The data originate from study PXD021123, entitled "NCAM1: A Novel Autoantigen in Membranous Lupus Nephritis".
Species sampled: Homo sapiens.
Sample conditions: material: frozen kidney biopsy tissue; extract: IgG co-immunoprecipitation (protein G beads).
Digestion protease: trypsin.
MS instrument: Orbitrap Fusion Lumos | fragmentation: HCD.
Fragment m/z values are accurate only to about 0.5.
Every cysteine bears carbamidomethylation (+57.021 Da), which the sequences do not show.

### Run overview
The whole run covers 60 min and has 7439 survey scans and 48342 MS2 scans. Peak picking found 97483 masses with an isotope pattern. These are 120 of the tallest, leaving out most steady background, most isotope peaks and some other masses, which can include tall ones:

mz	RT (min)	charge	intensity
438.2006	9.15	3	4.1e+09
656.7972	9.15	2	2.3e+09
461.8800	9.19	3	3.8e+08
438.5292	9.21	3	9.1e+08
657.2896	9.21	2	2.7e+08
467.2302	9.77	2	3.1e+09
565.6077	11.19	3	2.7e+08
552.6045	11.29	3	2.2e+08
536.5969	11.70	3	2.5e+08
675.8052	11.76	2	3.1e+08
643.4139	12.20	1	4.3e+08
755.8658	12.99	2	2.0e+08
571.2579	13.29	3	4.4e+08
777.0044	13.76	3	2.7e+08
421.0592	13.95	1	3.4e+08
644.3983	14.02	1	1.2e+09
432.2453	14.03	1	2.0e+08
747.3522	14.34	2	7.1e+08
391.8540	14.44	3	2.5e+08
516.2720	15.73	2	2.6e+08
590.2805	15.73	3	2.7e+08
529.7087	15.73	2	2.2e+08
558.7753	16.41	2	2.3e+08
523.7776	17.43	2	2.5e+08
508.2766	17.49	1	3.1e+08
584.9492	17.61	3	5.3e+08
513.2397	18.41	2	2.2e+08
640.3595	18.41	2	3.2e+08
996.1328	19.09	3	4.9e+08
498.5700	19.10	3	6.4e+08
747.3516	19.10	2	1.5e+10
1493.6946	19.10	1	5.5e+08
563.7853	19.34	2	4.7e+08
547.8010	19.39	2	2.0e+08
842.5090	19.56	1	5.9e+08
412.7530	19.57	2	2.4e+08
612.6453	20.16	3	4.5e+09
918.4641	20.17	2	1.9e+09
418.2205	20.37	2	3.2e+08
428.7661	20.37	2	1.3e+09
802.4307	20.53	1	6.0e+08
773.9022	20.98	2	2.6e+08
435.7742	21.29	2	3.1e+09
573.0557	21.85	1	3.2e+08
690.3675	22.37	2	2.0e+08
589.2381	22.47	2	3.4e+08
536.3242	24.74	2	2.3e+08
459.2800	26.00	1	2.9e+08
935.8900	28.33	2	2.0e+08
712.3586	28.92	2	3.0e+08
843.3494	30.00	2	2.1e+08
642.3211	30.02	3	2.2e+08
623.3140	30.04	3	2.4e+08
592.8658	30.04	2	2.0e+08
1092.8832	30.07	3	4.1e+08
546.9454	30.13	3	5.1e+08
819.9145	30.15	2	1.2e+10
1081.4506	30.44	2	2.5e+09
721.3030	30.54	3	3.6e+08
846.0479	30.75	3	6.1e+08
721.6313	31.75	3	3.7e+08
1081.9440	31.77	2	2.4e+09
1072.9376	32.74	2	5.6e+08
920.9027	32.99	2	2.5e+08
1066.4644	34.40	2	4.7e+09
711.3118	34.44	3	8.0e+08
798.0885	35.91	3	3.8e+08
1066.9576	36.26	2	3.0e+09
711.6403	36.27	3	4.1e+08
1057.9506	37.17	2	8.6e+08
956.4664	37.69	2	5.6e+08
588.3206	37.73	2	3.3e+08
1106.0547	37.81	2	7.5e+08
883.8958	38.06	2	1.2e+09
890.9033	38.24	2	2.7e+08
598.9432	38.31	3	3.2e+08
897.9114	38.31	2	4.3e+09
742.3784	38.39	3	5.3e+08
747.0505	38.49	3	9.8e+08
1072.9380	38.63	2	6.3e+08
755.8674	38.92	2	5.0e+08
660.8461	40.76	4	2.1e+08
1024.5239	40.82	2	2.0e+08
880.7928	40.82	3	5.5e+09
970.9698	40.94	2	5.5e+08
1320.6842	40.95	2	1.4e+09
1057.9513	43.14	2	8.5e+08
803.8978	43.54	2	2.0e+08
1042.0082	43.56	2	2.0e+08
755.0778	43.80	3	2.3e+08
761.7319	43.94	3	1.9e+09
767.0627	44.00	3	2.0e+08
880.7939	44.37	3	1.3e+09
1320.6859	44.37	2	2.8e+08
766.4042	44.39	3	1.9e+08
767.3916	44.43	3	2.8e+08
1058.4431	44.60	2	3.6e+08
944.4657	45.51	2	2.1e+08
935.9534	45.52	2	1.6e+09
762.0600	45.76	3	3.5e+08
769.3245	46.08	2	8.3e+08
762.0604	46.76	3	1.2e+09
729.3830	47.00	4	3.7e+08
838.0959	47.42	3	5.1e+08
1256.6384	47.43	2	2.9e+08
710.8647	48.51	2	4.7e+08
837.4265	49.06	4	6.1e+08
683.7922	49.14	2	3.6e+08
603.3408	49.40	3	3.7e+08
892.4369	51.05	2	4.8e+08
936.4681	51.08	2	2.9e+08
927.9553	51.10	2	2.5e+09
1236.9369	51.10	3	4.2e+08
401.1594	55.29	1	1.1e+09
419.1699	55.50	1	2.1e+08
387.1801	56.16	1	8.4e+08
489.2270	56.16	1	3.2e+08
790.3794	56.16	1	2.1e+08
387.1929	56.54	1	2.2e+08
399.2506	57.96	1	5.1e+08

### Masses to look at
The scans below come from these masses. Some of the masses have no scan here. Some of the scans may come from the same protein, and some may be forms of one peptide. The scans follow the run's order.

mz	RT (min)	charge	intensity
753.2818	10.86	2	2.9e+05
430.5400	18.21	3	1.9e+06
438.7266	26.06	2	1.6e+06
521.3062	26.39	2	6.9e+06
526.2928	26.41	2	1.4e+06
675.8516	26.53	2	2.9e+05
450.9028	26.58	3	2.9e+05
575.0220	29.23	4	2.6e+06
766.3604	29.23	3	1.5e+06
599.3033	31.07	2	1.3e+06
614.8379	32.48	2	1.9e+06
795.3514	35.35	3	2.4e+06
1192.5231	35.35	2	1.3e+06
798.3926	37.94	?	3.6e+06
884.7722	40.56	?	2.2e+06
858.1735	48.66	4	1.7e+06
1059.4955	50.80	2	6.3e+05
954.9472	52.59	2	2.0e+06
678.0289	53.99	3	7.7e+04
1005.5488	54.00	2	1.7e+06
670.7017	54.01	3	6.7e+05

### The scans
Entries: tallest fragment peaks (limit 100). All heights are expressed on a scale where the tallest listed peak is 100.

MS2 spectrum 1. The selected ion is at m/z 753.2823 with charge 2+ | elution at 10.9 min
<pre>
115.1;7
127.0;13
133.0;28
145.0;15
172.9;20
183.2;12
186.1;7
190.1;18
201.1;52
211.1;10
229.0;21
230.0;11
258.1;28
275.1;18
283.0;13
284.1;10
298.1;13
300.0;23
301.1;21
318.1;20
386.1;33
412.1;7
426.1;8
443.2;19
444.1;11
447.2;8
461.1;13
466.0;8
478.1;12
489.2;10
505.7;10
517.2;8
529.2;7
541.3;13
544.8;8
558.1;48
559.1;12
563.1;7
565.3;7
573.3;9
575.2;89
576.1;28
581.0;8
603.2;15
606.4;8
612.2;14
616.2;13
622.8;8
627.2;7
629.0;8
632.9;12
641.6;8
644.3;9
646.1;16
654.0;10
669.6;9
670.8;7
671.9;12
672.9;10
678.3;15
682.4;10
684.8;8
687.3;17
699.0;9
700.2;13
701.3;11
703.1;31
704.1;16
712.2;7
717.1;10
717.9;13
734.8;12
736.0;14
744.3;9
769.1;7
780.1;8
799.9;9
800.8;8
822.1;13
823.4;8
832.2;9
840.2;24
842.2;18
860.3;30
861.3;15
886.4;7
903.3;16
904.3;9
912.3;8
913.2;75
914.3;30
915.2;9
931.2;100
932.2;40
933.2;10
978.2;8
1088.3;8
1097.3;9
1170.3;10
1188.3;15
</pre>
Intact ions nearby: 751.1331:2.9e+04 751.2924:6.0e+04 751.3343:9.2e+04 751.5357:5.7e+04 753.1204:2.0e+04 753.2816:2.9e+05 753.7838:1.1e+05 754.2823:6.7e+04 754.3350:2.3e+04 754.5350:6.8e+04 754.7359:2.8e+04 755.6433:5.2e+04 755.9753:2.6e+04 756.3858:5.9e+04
Best hit: EVSSCHCAPCQGN (99%)
Fragment assignments:
  931.2 b8
  575.2 y5
  913.2 b8-H2O
  201.1 a2
  558.1 y5-NH3
  932.2 b8 isotope
  914.3 b8-H2O isotope
  860.3 b7
  576.1 y5 isotope
  133.0 y1
  229.0 b2
  318.1 y3
  190.1 y2
  842.2 b7-H2O
  861.3 b7 isotope
  700.2 b6
  298.1 b3-H2O
  461.1 y4-NH3
  478.1 y4
  559.1 y5-NH3 isotope
  211.1 b2-H2O
  1170.3 b10-H2O
  744.3 prec-H2O++
  115.1 y1-H2O
  563.1 b5

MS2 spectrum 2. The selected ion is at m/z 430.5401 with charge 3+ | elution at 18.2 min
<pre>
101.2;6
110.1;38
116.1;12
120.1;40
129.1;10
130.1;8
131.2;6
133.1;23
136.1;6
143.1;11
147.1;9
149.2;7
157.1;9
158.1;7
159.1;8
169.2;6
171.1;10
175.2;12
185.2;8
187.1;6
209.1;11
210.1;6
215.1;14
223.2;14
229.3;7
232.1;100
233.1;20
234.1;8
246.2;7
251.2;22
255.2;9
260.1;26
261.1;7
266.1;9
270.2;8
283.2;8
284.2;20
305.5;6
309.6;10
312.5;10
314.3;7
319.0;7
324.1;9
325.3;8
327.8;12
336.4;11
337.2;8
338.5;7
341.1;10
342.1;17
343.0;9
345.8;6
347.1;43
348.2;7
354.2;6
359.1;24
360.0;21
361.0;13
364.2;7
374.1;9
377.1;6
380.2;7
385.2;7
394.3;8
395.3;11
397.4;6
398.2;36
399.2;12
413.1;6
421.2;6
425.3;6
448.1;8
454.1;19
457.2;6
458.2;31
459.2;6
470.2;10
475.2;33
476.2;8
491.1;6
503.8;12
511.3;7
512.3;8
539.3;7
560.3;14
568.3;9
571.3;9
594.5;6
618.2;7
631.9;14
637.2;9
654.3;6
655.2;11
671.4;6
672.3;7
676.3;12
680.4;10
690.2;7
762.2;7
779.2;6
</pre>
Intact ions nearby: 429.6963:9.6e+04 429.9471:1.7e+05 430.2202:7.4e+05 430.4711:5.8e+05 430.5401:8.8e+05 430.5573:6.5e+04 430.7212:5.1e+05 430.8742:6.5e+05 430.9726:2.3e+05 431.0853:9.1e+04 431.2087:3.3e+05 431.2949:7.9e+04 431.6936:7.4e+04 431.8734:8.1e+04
Best hit: FLHIGSCQDGR (99%)
Fragment assignments:
  232.1 y2
  347.1 y3
  120.1 immonium F
  110.1 immonium H
  398.2 b3
  475.2 y4
  458.2 y4-NH3
  215.1 y2-NH3
  175.2 y1
  399.2 b3 isotope
  568.3 b5
  157.1 y1-H2O
  476.2 y4 isotope
  511.3 b4
  380.2 b3-H2O
  779.2 y7
  459.2 y4-NH3 isotope
  457.2 y4-H2O

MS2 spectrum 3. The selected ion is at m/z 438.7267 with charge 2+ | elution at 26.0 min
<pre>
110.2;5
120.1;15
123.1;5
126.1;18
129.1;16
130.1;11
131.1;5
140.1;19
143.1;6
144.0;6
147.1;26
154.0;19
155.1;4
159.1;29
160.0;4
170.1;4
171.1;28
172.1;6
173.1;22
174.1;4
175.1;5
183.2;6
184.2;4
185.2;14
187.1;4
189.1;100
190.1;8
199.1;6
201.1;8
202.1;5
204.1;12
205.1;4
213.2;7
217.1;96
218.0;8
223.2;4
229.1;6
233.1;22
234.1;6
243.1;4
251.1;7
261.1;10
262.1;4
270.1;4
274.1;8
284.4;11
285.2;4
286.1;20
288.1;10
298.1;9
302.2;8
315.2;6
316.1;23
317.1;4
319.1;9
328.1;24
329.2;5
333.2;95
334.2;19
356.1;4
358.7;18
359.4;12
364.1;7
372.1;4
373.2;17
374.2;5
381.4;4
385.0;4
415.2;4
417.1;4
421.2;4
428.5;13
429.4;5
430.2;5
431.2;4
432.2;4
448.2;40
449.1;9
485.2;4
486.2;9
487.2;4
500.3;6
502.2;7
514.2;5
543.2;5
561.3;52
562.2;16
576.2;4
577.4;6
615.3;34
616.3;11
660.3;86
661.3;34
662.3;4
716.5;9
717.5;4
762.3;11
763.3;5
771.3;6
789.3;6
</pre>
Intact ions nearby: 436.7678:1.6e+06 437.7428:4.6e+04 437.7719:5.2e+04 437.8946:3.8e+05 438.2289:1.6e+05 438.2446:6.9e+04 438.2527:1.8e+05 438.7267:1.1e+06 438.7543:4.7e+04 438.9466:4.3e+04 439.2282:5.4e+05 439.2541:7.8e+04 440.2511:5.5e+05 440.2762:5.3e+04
Best hit: SEVLDWK (99%)
Fragment assignments:
  189.1 a2
  217.1 b2
  333.2 y2
  660.3 y5
  561.3 y4
  448.2 y3
  661.3 y5 isotope
  159.1 immonium W
  147.1 y1
  316.1 b3
  562.2 y4 isotope
  129.1 y1-H2O
  288.1 a3
  449.1 y3 isotope
  298.1 b3-H2O
  771.3 y6-H2O
  315.2 y2-H2O
  199.1 b2-H2O
  543.2 y4-H2O

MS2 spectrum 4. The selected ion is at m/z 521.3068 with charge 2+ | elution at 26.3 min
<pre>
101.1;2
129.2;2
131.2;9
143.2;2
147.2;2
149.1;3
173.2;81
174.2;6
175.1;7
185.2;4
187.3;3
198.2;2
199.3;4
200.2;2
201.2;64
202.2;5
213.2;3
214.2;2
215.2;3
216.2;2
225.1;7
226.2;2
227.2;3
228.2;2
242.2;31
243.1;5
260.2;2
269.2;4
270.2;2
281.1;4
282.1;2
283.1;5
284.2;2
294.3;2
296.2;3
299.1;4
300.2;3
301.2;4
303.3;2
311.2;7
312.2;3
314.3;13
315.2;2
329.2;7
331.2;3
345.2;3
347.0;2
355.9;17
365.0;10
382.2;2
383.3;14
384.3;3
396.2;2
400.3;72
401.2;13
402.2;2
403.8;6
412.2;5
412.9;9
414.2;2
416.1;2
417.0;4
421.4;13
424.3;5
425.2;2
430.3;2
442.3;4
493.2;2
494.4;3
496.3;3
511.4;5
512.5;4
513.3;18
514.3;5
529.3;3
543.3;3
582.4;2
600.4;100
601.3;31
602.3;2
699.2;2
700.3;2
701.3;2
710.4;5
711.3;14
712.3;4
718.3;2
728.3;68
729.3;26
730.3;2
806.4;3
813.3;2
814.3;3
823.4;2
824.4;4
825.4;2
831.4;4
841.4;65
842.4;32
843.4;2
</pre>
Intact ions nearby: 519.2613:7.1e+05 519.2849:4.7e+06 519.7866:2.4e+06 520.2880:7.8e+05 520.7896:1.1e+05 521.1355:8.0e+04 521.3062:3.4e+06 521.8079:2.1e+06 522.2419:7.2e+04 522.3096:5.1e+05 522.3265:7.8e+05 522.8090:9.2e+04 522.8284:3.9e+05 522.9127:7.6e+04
Best hit: SILQSIPQR (99%)
Fragment assignments:
  600.4 y5
  173.2 a2
  400.3 y3
  728.3 y6
  841.4 y7
  201.2 b2
  842.4 y7 isotope
  601.3 y5 isotope
  729.3 y6 isotope
  513.3 y4
  355.9 y6-H2O++
  711.3 y6-NH3
  383.3 y3-NH3
  421.4 y7++
  314.3 b3
  401.2 y3 isotope
  365.0 y6++
  175.1 y1
  424.3 b4-H2O
  710.4 y6-H2O
  514.3 y4 isotope
  511.4 b5-H2O
  712.3 y6-NH3 isotope
  442.3 b4
  529.3 b5
  384.3 y3-NH3 isotope
  296.2 b3-H2O
  496.3 y4-NH3
  582.4 y5-H2O

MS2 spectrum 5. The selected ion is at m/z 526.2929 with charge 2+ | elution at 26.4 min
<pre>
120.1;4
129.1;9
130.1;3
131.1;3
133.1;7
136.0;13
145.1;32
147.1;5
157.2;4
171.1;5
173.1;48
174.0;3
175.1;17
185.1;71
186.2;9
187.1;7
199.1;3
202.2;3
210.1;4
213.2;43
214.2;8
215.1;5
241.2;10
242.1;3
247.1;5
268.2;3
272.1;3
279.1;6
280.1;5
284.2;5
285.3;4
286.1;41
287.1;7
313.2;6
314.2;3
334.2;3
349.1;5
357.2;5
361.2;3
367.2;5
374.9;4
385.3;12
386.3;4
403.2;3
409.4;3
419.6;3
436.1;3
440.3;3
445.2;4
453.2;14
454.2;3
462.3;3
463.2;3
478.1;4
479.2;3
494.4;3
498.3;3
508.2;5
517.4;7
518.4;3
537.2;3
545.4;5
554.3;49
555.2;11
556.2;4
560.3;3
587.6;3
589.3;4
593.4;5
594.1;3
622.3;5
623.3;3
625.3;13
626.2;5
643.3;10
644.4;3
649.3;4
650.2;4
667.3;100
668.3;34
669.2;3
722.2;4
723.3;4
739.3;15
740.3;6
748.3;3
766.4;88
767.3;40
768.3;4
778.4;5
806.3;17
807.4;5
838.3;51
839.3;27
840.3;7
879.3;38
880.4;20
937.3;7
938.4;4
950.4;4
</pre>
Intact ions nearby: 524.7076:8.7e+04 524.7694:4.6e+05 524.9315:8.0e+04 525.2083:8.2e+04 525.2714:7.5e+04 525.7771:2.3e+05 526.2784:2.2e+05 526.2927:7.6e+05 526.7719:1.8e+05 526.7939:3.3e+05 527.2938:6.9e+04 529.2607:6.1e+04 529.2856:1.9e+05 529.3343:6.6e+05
Best hit: TAIVLTYDR (99%)
Fragment assignments:
  667.3 y5
  766.4 y6
  554.3 y4
  173.1 b2
  286.1 b3
  767.3 y6 isotope
  879.3 y7
  668.3 y5 isotope
  145.1 a2
  880.4 y7 isotope
  175.1 y1
  453.2 y3
  136.0 immonium Y
  385.3 b4
  555.2 y4 isotope
  367.2 b4-H2O
  650.2 y5-NH3
  386.3 b4 isotope
  649.3 y5-H2O
  950.4 y8
  268.2 b3-H2O
  537.2 y4-NH3
  454.2 y3 isotope
  272.1 y2-H2O
  498.3 b5
  748.3 y6-H2O
  436.1 y3-NH3

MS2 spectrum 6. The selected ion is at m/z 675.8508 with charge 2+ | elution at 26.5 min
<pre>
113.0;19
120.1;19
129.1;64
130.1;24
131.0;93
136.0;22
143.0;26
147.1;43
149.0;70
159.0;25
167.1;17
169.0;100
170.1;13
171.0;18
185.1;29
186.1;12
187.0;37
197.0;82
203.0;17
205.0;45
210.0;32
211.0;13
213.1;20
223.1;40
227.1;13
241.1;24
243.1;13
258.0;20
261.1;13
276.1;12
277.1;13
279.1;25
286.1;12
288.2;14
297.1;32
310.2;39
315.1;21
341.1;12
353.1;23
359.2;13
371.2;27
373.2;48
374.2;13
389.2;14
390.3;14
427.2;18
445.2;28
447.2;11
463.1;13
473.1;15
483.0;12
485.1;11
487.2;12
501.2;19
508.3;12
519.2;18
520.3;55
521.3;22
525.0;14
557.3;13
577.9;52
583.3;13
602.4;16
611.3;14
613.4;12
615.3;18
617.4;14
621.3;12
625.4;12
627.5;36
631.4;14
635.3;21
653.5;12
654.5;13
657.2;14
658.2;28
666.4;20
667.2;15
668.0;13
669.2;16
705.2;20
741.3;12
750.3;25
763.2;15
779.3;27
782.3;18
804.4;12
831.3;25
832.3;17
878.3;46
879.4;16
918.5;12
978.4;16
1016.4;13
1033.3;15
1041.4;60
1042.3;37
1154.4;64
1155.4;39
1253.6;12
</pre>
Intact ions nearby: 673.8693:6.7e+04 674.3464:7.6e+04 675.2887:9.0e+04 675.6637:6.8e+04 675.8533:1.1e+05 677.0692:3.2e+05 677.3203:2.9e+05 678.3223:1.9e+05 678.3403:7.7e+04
Best hit: PVLYKDDFPEK (99%)
Fragment assignments:
  169.0 a2
  197.0 b2
  129.1 y1-H2O
  1154.4 y9
  1041.4 y8
  520.3 y4
  577.9 y9++
  373.2 y3
  878.3 y7
  147.1 y1
  1155.4 y9 isotope
  310.2 b3
  1042.3 y8 isotope
  627.5 y10++
  445.2 a4
  750.3 y6
  831.3 b7
  521.3 y4 isotope
  136.0 immonium Y
  635.3 y5
  120.1 immonium F
  832.3 b7 isotope
  879.4 y7 isotope
  978.4 b8
  473.1 b4
  583.3 b5-H2O
  374.2 y3 isotope
  276.1 y2
  1253.6 y10

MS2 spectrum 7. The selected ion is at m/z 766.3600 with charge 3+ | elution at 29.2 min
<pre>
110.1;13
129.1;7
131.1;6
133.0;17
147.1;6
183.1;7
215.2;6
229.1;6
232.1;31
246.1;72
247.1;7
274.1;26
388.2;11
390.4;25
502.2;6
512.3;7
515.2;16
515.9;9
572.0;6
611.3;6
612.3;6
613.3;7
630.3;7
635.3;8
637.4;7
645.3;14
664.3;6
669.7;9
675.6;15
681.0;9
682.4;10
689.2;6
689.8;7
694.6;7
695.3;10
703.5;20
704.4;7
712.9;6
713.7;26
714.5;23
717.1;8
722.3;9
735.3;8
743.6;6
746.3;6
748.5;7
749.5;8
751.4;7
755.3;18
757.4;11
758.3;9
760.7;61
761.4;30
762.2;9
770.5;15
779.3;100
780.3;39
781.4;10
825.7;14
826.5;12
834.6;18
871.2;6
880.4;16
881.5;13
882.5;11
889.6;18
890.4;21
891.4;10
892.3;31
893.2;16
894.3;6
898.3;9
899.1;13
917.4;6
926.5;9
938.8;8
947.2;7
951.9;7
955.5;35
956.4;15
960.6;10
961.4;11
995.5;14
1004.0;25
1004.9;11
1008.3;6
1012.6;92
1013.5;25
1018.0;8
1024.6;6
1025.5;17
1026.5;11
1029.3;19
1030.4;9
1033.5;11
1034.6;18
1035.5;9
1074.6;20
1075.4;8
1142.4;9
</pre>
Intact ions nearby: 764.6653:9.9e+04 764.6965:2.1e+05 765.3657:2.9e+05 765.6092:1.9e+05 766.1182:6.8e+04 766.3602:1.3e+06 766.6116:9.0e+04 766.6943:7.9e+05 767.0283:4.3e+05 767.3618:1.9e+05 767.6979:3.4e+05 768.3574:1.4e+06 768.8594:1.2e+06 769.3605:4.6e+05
Best hit: CLNNQQLHFLHIGSCQDGR (99%)
Fragment assignments:
  779.3 y7
  1012.6 y17++
  246.1 a2
  780.3 y7 isotope
  955.5 y16++
  232.1 y2
  892.3 y8
  274.1 b2
  703.5 b11++
  1029.3 y9
  834.6 y14++
  133.0 a1
  893.2 y8 isotope
  515.2 y9++
  770.5 y13++
  675.6 y17+++
  645.3 y11++
  110.1 immonium H
  1033.5 b17++
  388.2 b3
  1030.4 y9 isotope
  898.3 y15++
  722.3 y6
  635.3 y5
  613.3 b5-NH3
  630.3 b5
  502.2 b4
  1008.3 b8

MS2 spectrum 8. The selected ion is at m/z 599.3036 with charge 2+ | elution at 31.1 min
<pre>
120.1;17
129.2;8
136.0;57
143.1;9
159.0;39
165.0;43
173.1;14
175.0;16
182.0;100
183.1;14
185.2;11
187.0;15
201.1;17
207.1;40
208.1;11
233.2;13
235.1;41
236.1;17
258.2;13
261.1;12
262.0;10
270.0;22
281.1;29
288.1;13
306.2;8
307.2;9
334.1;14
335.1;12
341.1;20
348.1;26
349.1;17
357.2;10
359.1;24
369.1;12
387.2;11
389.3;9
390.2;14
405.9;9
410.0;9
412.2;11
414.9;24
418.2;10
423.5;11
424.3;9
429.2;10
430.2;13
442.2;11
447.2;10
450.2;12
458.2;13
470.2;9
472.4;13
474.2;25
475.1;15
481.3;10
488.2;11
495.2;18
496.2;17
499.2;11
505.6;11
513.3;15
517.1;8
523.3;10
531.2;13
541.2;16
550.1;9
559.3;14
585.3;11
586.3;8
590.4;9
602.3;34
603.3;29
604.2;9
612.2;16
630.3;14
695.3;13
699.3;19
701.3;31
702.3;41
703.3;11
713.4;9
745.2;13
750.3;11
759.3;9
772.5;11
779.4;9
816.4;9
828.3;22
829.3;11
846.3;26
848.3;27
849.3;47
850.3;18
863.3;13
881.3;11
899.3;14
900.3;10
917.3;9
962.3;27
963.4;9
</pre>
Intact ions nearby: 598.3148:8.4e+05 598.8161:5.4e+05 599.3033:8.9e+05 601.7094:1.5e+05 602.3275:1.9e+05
Best hit: LSSVTAADTAVY (99%)
Fragment assignments:
  182.0 y1
  136.0 immonium Y
  281.1 y2
  846.3 b9
  270.0 b3-H2O
  828.3 b9-H2O
  201.1 b2
  541.2 b6-H2O
  612.2 b7-H2O
  899.3 b10-H2O
  630.3 b7
  173.1 a2
  559.3 b6
  745.2 b8
  288.1 b3
  369.1 b4-H2O
  488.2 b5
  829.3 b9-H2O isotope
  387.2 b4
  900.3 b10-H2O isotope
  917.3 b10
  590.4 prec-H2O++
  470.2 b5-H2O

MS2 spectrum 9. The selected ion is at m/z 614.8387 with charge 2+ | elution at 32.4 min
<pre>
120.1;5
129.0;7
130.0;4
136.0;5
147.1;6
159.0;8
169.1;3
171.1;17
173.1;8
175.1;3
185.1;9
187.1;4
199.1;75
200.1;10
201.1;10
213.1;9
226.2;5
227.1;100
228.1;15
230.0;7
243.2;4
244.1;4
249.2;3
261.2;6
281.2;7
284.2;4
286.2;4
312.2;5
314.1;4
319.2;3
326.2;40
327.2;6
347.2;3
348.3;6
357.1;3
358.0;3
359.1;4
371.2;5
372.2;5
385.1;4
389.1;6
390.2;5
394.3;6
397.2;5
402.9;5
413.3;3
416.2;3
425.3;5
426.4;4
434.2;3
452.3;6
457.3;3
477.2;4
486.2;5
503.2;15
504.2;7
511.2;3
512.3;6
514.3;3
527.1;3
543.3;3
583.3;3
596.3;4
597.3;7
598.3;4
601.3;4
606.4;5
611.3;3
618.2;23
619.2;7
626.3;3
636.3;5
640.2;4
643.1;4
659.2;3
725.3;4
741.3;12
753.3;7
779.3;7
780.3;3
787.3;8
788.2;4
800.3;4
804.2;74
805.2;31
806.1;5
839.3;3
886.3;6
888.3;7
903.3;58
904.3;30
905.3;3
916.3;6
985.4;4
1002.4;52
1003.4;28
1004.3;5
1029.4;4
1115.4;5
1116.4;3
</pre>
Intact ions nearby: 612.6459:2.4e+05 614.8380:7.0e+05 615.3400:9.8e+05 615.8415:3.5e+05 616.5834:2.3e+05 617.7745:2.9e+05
Best hit: LLVVWN[Deamidated]NQNK (70%); else LLVVWNN[Deamidated]QNK (25%)
Same sequence; the site is what is uncertain.
Fragment assignments (top candidate):
  227.1 b2
  199.1 a2
  804.2 y6
  903.3 y7
  1002.4 y8
  326.2 b3
  805.2 y6 isotope
  904.3 y7 isotope
  1003.4 y8 isotope
  618.2 y5
  503.2 y4
  159.0 immonium W
  787.3 y6-NH3
  129.0 y1-H2O
  619.2 y5 isotope
  504.2 y4 isotope
  261.2 y2
  147.1 y1
  389.1 y3
  886.3 y7-NH3
  371.2 y3-H2O
  486.2 y4-NH3
  425.3 b4
  1115.4 y9
  397.2 a4
  788.2 y6-NH3 isotope
  611.3 b5
  1116.4 y9 isotope

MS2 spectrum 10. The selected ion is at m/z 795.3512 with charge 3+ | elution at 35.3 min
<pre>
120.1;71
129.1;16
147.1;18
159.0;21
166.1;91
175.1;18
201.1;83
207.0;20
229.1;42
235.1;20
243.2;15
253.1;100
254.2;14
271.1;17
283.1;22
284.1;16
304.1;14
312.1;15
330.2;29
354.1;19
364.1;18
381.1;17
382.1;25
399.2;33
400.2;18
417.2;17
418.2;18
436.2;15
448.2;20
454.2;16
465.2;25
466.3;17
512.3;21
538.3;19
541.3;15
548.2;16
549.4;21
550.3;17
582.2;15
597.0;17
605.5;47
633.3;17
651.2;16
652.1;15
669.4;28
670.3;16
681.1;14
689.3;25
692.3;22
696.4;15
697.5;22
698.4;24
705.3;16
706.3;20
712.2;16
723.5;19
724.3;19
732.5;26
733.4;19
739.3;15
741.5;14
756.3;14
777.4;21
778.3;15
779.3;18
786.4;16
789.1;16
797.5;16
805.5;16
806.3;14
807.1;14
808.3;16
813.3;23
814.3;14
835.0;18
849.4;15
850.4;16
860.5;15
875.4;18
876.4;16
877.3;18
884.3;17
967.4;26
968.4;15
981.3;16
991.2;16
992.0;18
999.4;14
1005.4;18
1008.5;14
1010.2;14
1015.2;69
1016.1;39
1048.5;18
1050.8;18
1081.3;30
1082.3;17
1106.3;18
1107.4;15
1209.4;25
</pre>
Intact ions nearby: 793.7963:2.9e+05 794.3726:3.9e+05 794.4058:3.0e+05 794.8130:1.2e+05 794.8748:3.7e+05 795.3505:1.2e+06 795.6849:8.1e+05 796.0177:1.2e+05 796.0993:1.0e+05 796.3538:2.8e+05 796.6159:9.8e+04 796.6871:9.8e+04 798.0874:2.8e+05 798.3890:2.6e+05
Best hit: DLTSLGHNENQQGSFSSQGGSSF (99%)
Fragment assignments:
  253.1 y2
  166.1 y1
  201.1 a2
  120.1 immonium F
  605.5 b11++
  229.1 b2
  399.2 b4-H2O
  330.2 b3
  669.4 b12++
  967.4 b9
  512.3 b5-H2O
  706.3 b7-H2O
  235.1 y2-H2O
  724.3 b7
  417.2 b4
  454.2 y5
  582.2 y6
  541.3 b10++
  312.1 b3-H2O
  739.3 y8-NH3
  968.4 b9 isotope
  756.3 y8
  741.5 b14++

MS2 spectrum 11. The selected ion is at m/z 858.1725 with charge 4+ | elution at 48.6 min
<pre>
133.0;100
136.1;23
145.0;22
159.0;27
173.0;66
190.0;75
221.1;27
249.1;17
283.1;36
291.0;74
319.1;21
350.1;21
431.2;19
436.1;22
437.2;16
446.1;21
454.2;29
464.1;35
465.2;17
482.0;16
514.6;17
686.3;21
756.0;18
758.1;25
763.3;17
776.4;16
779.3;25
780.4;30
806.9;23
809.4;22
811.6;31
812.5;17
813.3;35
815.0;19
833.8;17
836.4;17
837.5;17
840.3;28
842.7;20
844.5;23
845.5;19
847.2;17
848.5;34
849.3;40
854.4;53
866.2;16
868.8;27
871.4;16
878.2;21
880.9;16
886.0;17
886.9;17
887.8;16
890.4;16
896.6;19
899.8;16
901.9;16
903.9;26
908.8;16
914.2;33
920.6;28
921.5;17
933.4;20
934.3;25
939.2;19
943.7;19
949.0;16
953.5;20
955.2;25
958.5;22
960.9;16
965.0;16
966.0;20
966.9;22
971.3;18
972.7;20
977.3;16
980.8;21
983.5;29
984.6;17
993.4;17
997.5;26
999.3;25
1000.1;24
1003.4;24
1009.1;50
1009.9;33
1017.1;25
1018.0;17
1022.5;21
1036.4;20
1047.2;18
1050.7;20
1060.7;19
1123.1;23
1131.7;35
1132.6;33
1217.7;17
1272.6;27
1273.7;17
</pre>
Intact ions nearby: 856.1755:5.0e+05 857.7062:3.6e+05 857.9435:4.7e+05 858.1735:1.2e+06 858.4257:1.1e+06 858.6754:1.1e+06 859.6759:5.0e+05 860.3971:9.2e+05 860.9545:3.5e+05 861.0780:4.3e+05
Best hit: not identified

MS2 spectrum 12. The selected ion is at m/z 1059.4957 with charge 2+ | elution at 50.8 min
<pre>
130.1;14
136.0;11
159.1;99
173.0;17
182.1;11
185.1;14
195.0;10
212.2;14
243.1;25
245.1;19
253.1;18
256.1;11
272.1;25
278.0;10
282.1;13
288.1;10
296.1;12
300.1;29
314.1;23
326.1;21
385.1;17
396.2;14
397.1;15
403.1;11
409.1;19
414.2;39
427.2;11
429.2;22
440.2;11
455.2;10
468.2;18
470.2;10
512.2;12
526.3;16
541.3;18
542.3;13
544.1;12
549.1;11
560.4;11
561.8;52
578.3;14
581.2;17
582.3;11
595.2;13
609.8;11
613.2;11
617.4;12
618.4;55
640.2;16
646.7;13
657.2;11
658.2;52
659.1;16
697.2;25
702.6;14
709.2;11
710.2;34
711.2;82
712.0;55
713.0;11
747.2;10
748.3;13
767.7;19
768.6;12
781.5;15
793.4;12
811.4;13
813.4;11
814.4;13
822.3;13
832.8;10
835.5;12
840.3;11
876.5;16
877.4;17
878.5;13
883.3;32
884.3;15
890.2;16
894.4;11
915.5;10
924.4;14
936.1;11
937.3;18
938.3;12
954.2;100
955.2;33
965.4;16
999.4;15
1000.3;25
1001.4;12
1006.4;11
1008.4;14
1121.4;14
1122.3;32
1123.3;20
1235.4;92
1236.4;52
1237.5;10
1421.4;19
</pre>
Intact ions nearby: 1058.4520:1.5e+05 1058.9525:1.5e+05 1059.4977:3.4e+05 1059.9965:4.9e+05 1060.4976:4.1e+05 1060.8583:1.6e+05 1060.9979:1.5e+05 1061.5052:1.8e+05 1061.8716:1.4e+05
Best hit: NPSDPM[Oxidation]PQAPALWIETTAY (80%); else NPSDP[Oxidation]MPQAPALWIETTAY (20%)
Same sequence; the site is what is uncertain.
Fragment assignments (top candidate):
  954.2 b9
  159.1 immonium W
  1235.4 b12 or y11
  658.2 b6
  414.2 b4
  955.2 b9 isotope
  1122.3 b11
  883.3 y7 or b8
  697.2 y6
  1123.3 b11 isotope
  937.3 b9-NH3
  253.1 y2
  659.1 b6 isotope
  397.1 b4-NH3
  938.3 b9-NH3 isotope
  182.1 y1
  136.0 immonium Y
  455.2 y4
  195.0 b2-NH3

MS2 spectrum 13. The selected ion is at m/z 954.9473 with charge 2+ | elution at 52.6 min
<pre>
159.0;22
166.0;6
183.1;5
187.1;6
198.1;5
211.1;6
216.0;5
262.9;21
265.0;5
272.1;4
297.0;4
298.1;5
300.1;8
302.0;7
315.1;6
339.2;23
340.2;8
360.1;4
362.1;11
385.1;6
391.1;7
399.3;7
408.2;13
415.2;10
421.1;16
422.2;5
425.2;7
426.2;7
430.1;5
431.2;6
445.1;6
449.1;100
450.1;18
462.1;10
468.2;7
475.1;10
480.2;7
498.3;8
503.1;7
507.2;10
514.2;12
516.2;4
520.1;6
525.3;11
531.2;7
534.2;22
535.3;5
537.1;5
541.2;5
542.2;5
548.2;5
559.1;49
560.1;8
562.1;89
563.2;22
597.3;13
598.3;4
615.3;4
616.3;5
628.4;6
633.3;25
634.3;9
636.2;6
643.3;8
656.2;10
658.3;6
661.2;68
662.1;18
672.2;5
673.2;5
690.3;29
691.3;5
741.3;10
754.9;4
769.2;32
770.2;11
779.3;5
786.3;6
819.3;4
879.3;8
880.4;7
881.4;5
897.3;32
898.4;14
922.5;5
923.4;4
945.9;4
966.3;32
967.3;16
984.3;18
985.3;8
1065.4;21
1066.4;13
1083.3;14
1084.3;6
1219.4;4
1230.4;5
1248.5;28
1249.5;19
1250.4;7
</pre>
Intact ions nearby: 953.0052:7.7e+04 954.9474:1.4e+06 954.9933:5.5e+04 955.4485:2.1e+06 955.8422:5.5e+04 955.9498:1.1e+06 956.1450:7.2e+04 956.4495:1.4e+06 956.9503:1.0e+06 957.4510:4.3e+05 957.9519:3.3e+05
Best hit: M[Oxidation]DWLVPATCEPIQSVF (95%); else MDW[Oxidation]LVPATCEPIQSVF (5%)
Same sequence; the site is what is uncertain.
Fragment assignments (top candidate):
  449.1 b3
  562.1 b4
  661.2 b5
  690.3 y6
  1248.5 y11
  633.3 a5
  534.2 a4
  563.2 b4 isotope
  159.0 immonium W
  262.9 b2
  1249.5 y11 isotope
  662.1 b5 isotope
  450.1 b3 isotope
  421.1 a3
  462.1 y4-H2O
  741.3 b6-NH3
  643.3 b5-H2O
  480.2 y4
  166.0 y1
  431.2 b3-H2O
  265.0 y2
  673.2 y6-NH3
  691.3 y6 isotope
  1230.4 y11-H2O
  672.2 y6-H2O
  1219.4 b10
  945.9 prec-H2O++
  819.3 y7

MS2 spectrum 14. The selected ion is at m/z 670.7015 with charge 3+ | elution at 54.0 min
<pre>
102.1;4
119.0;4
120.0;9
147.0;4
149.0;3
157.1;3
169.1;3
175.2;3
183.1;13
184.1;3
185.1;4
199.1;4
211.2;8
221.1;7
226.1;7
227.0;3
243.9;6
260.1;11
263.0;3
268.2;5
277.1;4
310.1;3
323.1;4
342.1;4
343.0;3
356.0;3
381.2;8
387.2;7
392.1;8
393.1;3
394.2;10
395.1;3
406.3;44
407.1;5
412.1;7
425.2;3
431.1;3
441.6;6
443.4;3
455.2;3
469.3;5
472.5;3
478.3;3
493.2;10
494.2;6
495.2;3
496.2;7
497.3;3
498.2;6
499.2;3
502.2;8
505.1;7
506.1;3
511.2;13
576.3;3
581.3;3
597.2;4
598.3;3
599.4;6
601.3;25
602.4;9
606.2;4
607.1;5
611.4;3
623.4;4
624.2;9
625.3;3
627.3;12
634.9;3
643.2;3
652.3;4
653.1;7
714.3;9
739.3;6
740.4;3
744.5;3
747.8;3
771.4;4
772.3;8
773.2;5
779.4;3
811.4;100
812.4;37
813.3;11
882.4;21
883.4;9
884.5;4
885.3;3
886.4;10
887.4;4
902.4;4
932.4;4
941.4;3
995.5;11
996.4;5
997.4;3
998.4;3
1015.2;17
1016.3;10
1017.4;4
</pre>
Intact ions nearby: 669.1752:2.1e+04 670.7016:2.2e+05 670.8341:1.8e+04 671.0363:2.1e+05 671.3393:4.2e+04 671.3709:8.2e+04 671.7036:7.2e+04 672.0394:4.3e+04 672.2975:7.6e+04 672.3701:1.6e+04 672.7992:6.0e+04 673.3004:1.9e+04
Best hit: ENPAVIDFELAPIVDLVR (99%)
Fragment assignments:
  811.4 y7
  406.3 y7++
  601.3 y5
  882.4 y8
  1015.2 b9
  511.2 b5
  627.3 y11-H2O++
  995.5 y9
  886.4 b8
  1016.3 b9 isotope
  493.2 b5-H2O
  624.2 b6
  714.3 y6
  602.4 y5 isotope
  120.0 immonium F
  883.4 y8 isotope
  502.2 y4
  412.1 b4
  387.2 y3
  498.2 y9++
  243.9 b2
  739.3 b7
  996.4 y9 isotope
  887.4 b8 isotope
  625.3 b6 isotope
  740.4 b7 isotope

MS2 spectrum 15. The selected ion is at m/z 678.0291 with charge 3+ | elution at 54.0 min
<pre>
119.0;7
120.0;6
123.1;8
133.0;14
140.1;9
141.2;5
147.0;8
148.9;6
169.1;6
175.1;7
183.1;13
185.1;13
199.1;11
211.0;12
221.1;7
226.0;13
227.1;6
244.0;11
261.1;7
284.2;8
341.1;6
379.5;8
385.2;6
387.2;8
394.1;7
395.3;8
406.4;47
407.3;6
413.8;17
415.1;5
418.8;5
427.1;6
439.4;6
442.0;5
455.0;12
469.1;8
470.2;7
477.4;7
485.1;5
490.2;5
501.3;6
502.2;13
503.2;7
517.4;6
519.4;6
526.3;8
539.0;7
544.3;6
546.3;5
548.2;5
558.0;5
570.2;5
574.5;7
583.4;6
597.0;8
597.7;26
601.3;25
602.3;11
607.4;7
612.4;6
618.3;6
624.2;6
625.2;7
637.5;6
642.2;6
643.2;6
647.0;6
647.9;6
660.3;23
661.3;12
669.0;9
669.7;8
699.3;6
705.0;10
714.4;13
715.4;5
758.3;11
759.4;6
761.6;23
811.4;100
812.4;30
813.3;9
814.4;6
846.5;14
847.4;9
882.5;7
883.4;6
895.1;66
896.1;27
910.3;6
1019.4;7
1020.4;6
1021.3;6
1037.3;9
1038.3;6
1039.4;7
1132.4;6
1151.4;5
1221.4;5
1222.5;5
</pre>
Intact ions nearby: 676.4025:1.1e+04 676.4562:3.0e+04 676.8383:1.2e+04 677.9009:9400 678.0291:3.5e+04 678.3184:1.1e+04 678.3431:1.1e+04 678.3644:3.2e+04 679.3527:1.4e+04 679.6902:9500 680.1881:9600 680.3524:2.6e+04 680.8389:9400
Against scan 14, the neutral mass is about 21.98 Da heavier. Shared peaks include scan 14's b2, y3, y4, y5, y6, y7, y7++ and y8. Moved by the same mass: scan 14's b9 to 1037.3.
Best hit: ENPAVIDFELAPIVDLVR and a sodium ion in place of a proton (+21.982 Da), position not fixed by the fragments (90%)
Fragment assignments:
  811.4 y7
  895.1 y16++
  406.4 y7++
  812.4 y7 isotope
  601.3 y5
  761.6 y13++
  660.3 b12++
  846.5 y15++
  714.4 y6
  226.0 b2-H2O
  502.2 y4
  602.3 y5 isotope
  244.0 b2
  705.0 y12++
  1037.3 b9
  387.2 y3
  1019.4 b9-H2O
  175.1 y1
  882.5 y8
  1038.3 b9 isotope
  341.1 b3
  715.4 y6 isotope

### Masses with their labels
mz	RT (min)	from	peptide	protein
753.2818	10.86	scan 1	EVSSCHCAPCQGN	C8B
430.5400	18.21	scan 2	FLHIGSCQDGR	C6
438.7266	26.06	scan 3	SEVLDWK	EXT2
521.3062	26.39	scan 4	SILQSIPQR	EXT2
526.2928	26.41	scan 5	TAIVLTYDR	EXT2
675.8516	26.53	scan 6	PVLYKDDFPEK	EXT2
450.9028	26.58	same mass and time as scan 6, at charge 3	PVLYKDDFPEK	EXT2
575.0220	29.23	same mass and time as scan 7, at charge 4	CLNNQQLHFLHIGSCQDGR	C6
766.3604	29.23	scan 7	CLNNQQLHFLHIGSCQDGR	C6
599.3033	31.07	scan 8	LSSVTAADTAVY	IGHV4-31 (or a close relative)
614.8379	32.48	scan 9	LLVVWN[Deamidated]NQNK (site uncertain)	EXT2
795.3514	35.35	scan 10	DLTSLGHNENQQGSFSSQGGSSF	C6
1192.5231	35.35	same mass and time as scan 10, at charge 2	DLTSLGHNENQQGSFSSQGGSSF	C6
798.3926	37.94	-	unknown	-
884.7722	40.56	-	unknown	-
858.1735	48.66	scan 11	unknown	-
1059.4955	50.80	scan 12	NPSDPM[Oxidation]PQAPALWIETTAY (site uncertain)	C4A (or a close relative)
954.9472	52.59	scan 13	M[Oxidation]DWLVPATCEPIQSVF (site uncertain)	VTN
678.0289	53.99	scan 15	ENPAVIDFELAPIVDLVR and a sodium ion in place of a proton (+21.982 Da), position not fixed by the fragments	C6
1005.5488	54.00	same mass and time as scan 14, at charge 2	ENPAVIDFELAPIVDLVR	C6
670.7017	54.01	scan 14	ENPAVIDFELAPIVDLVR	C6

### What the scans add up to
- Scans 2, 7, 10, 14 and 15: 4 peptides of Complement component C6 (C6, P13671). These scans cover residues 257-279, 478-495 and 823-841 of its 934 residues.
- Scans 3, 4, 5, 6 and 9: 5 peptides of Exostosin-2 (EXT2, Q93063). These scans cover residues 353-359, 375-383, 457-465, 485-494 and 698-708 of its 718 residues.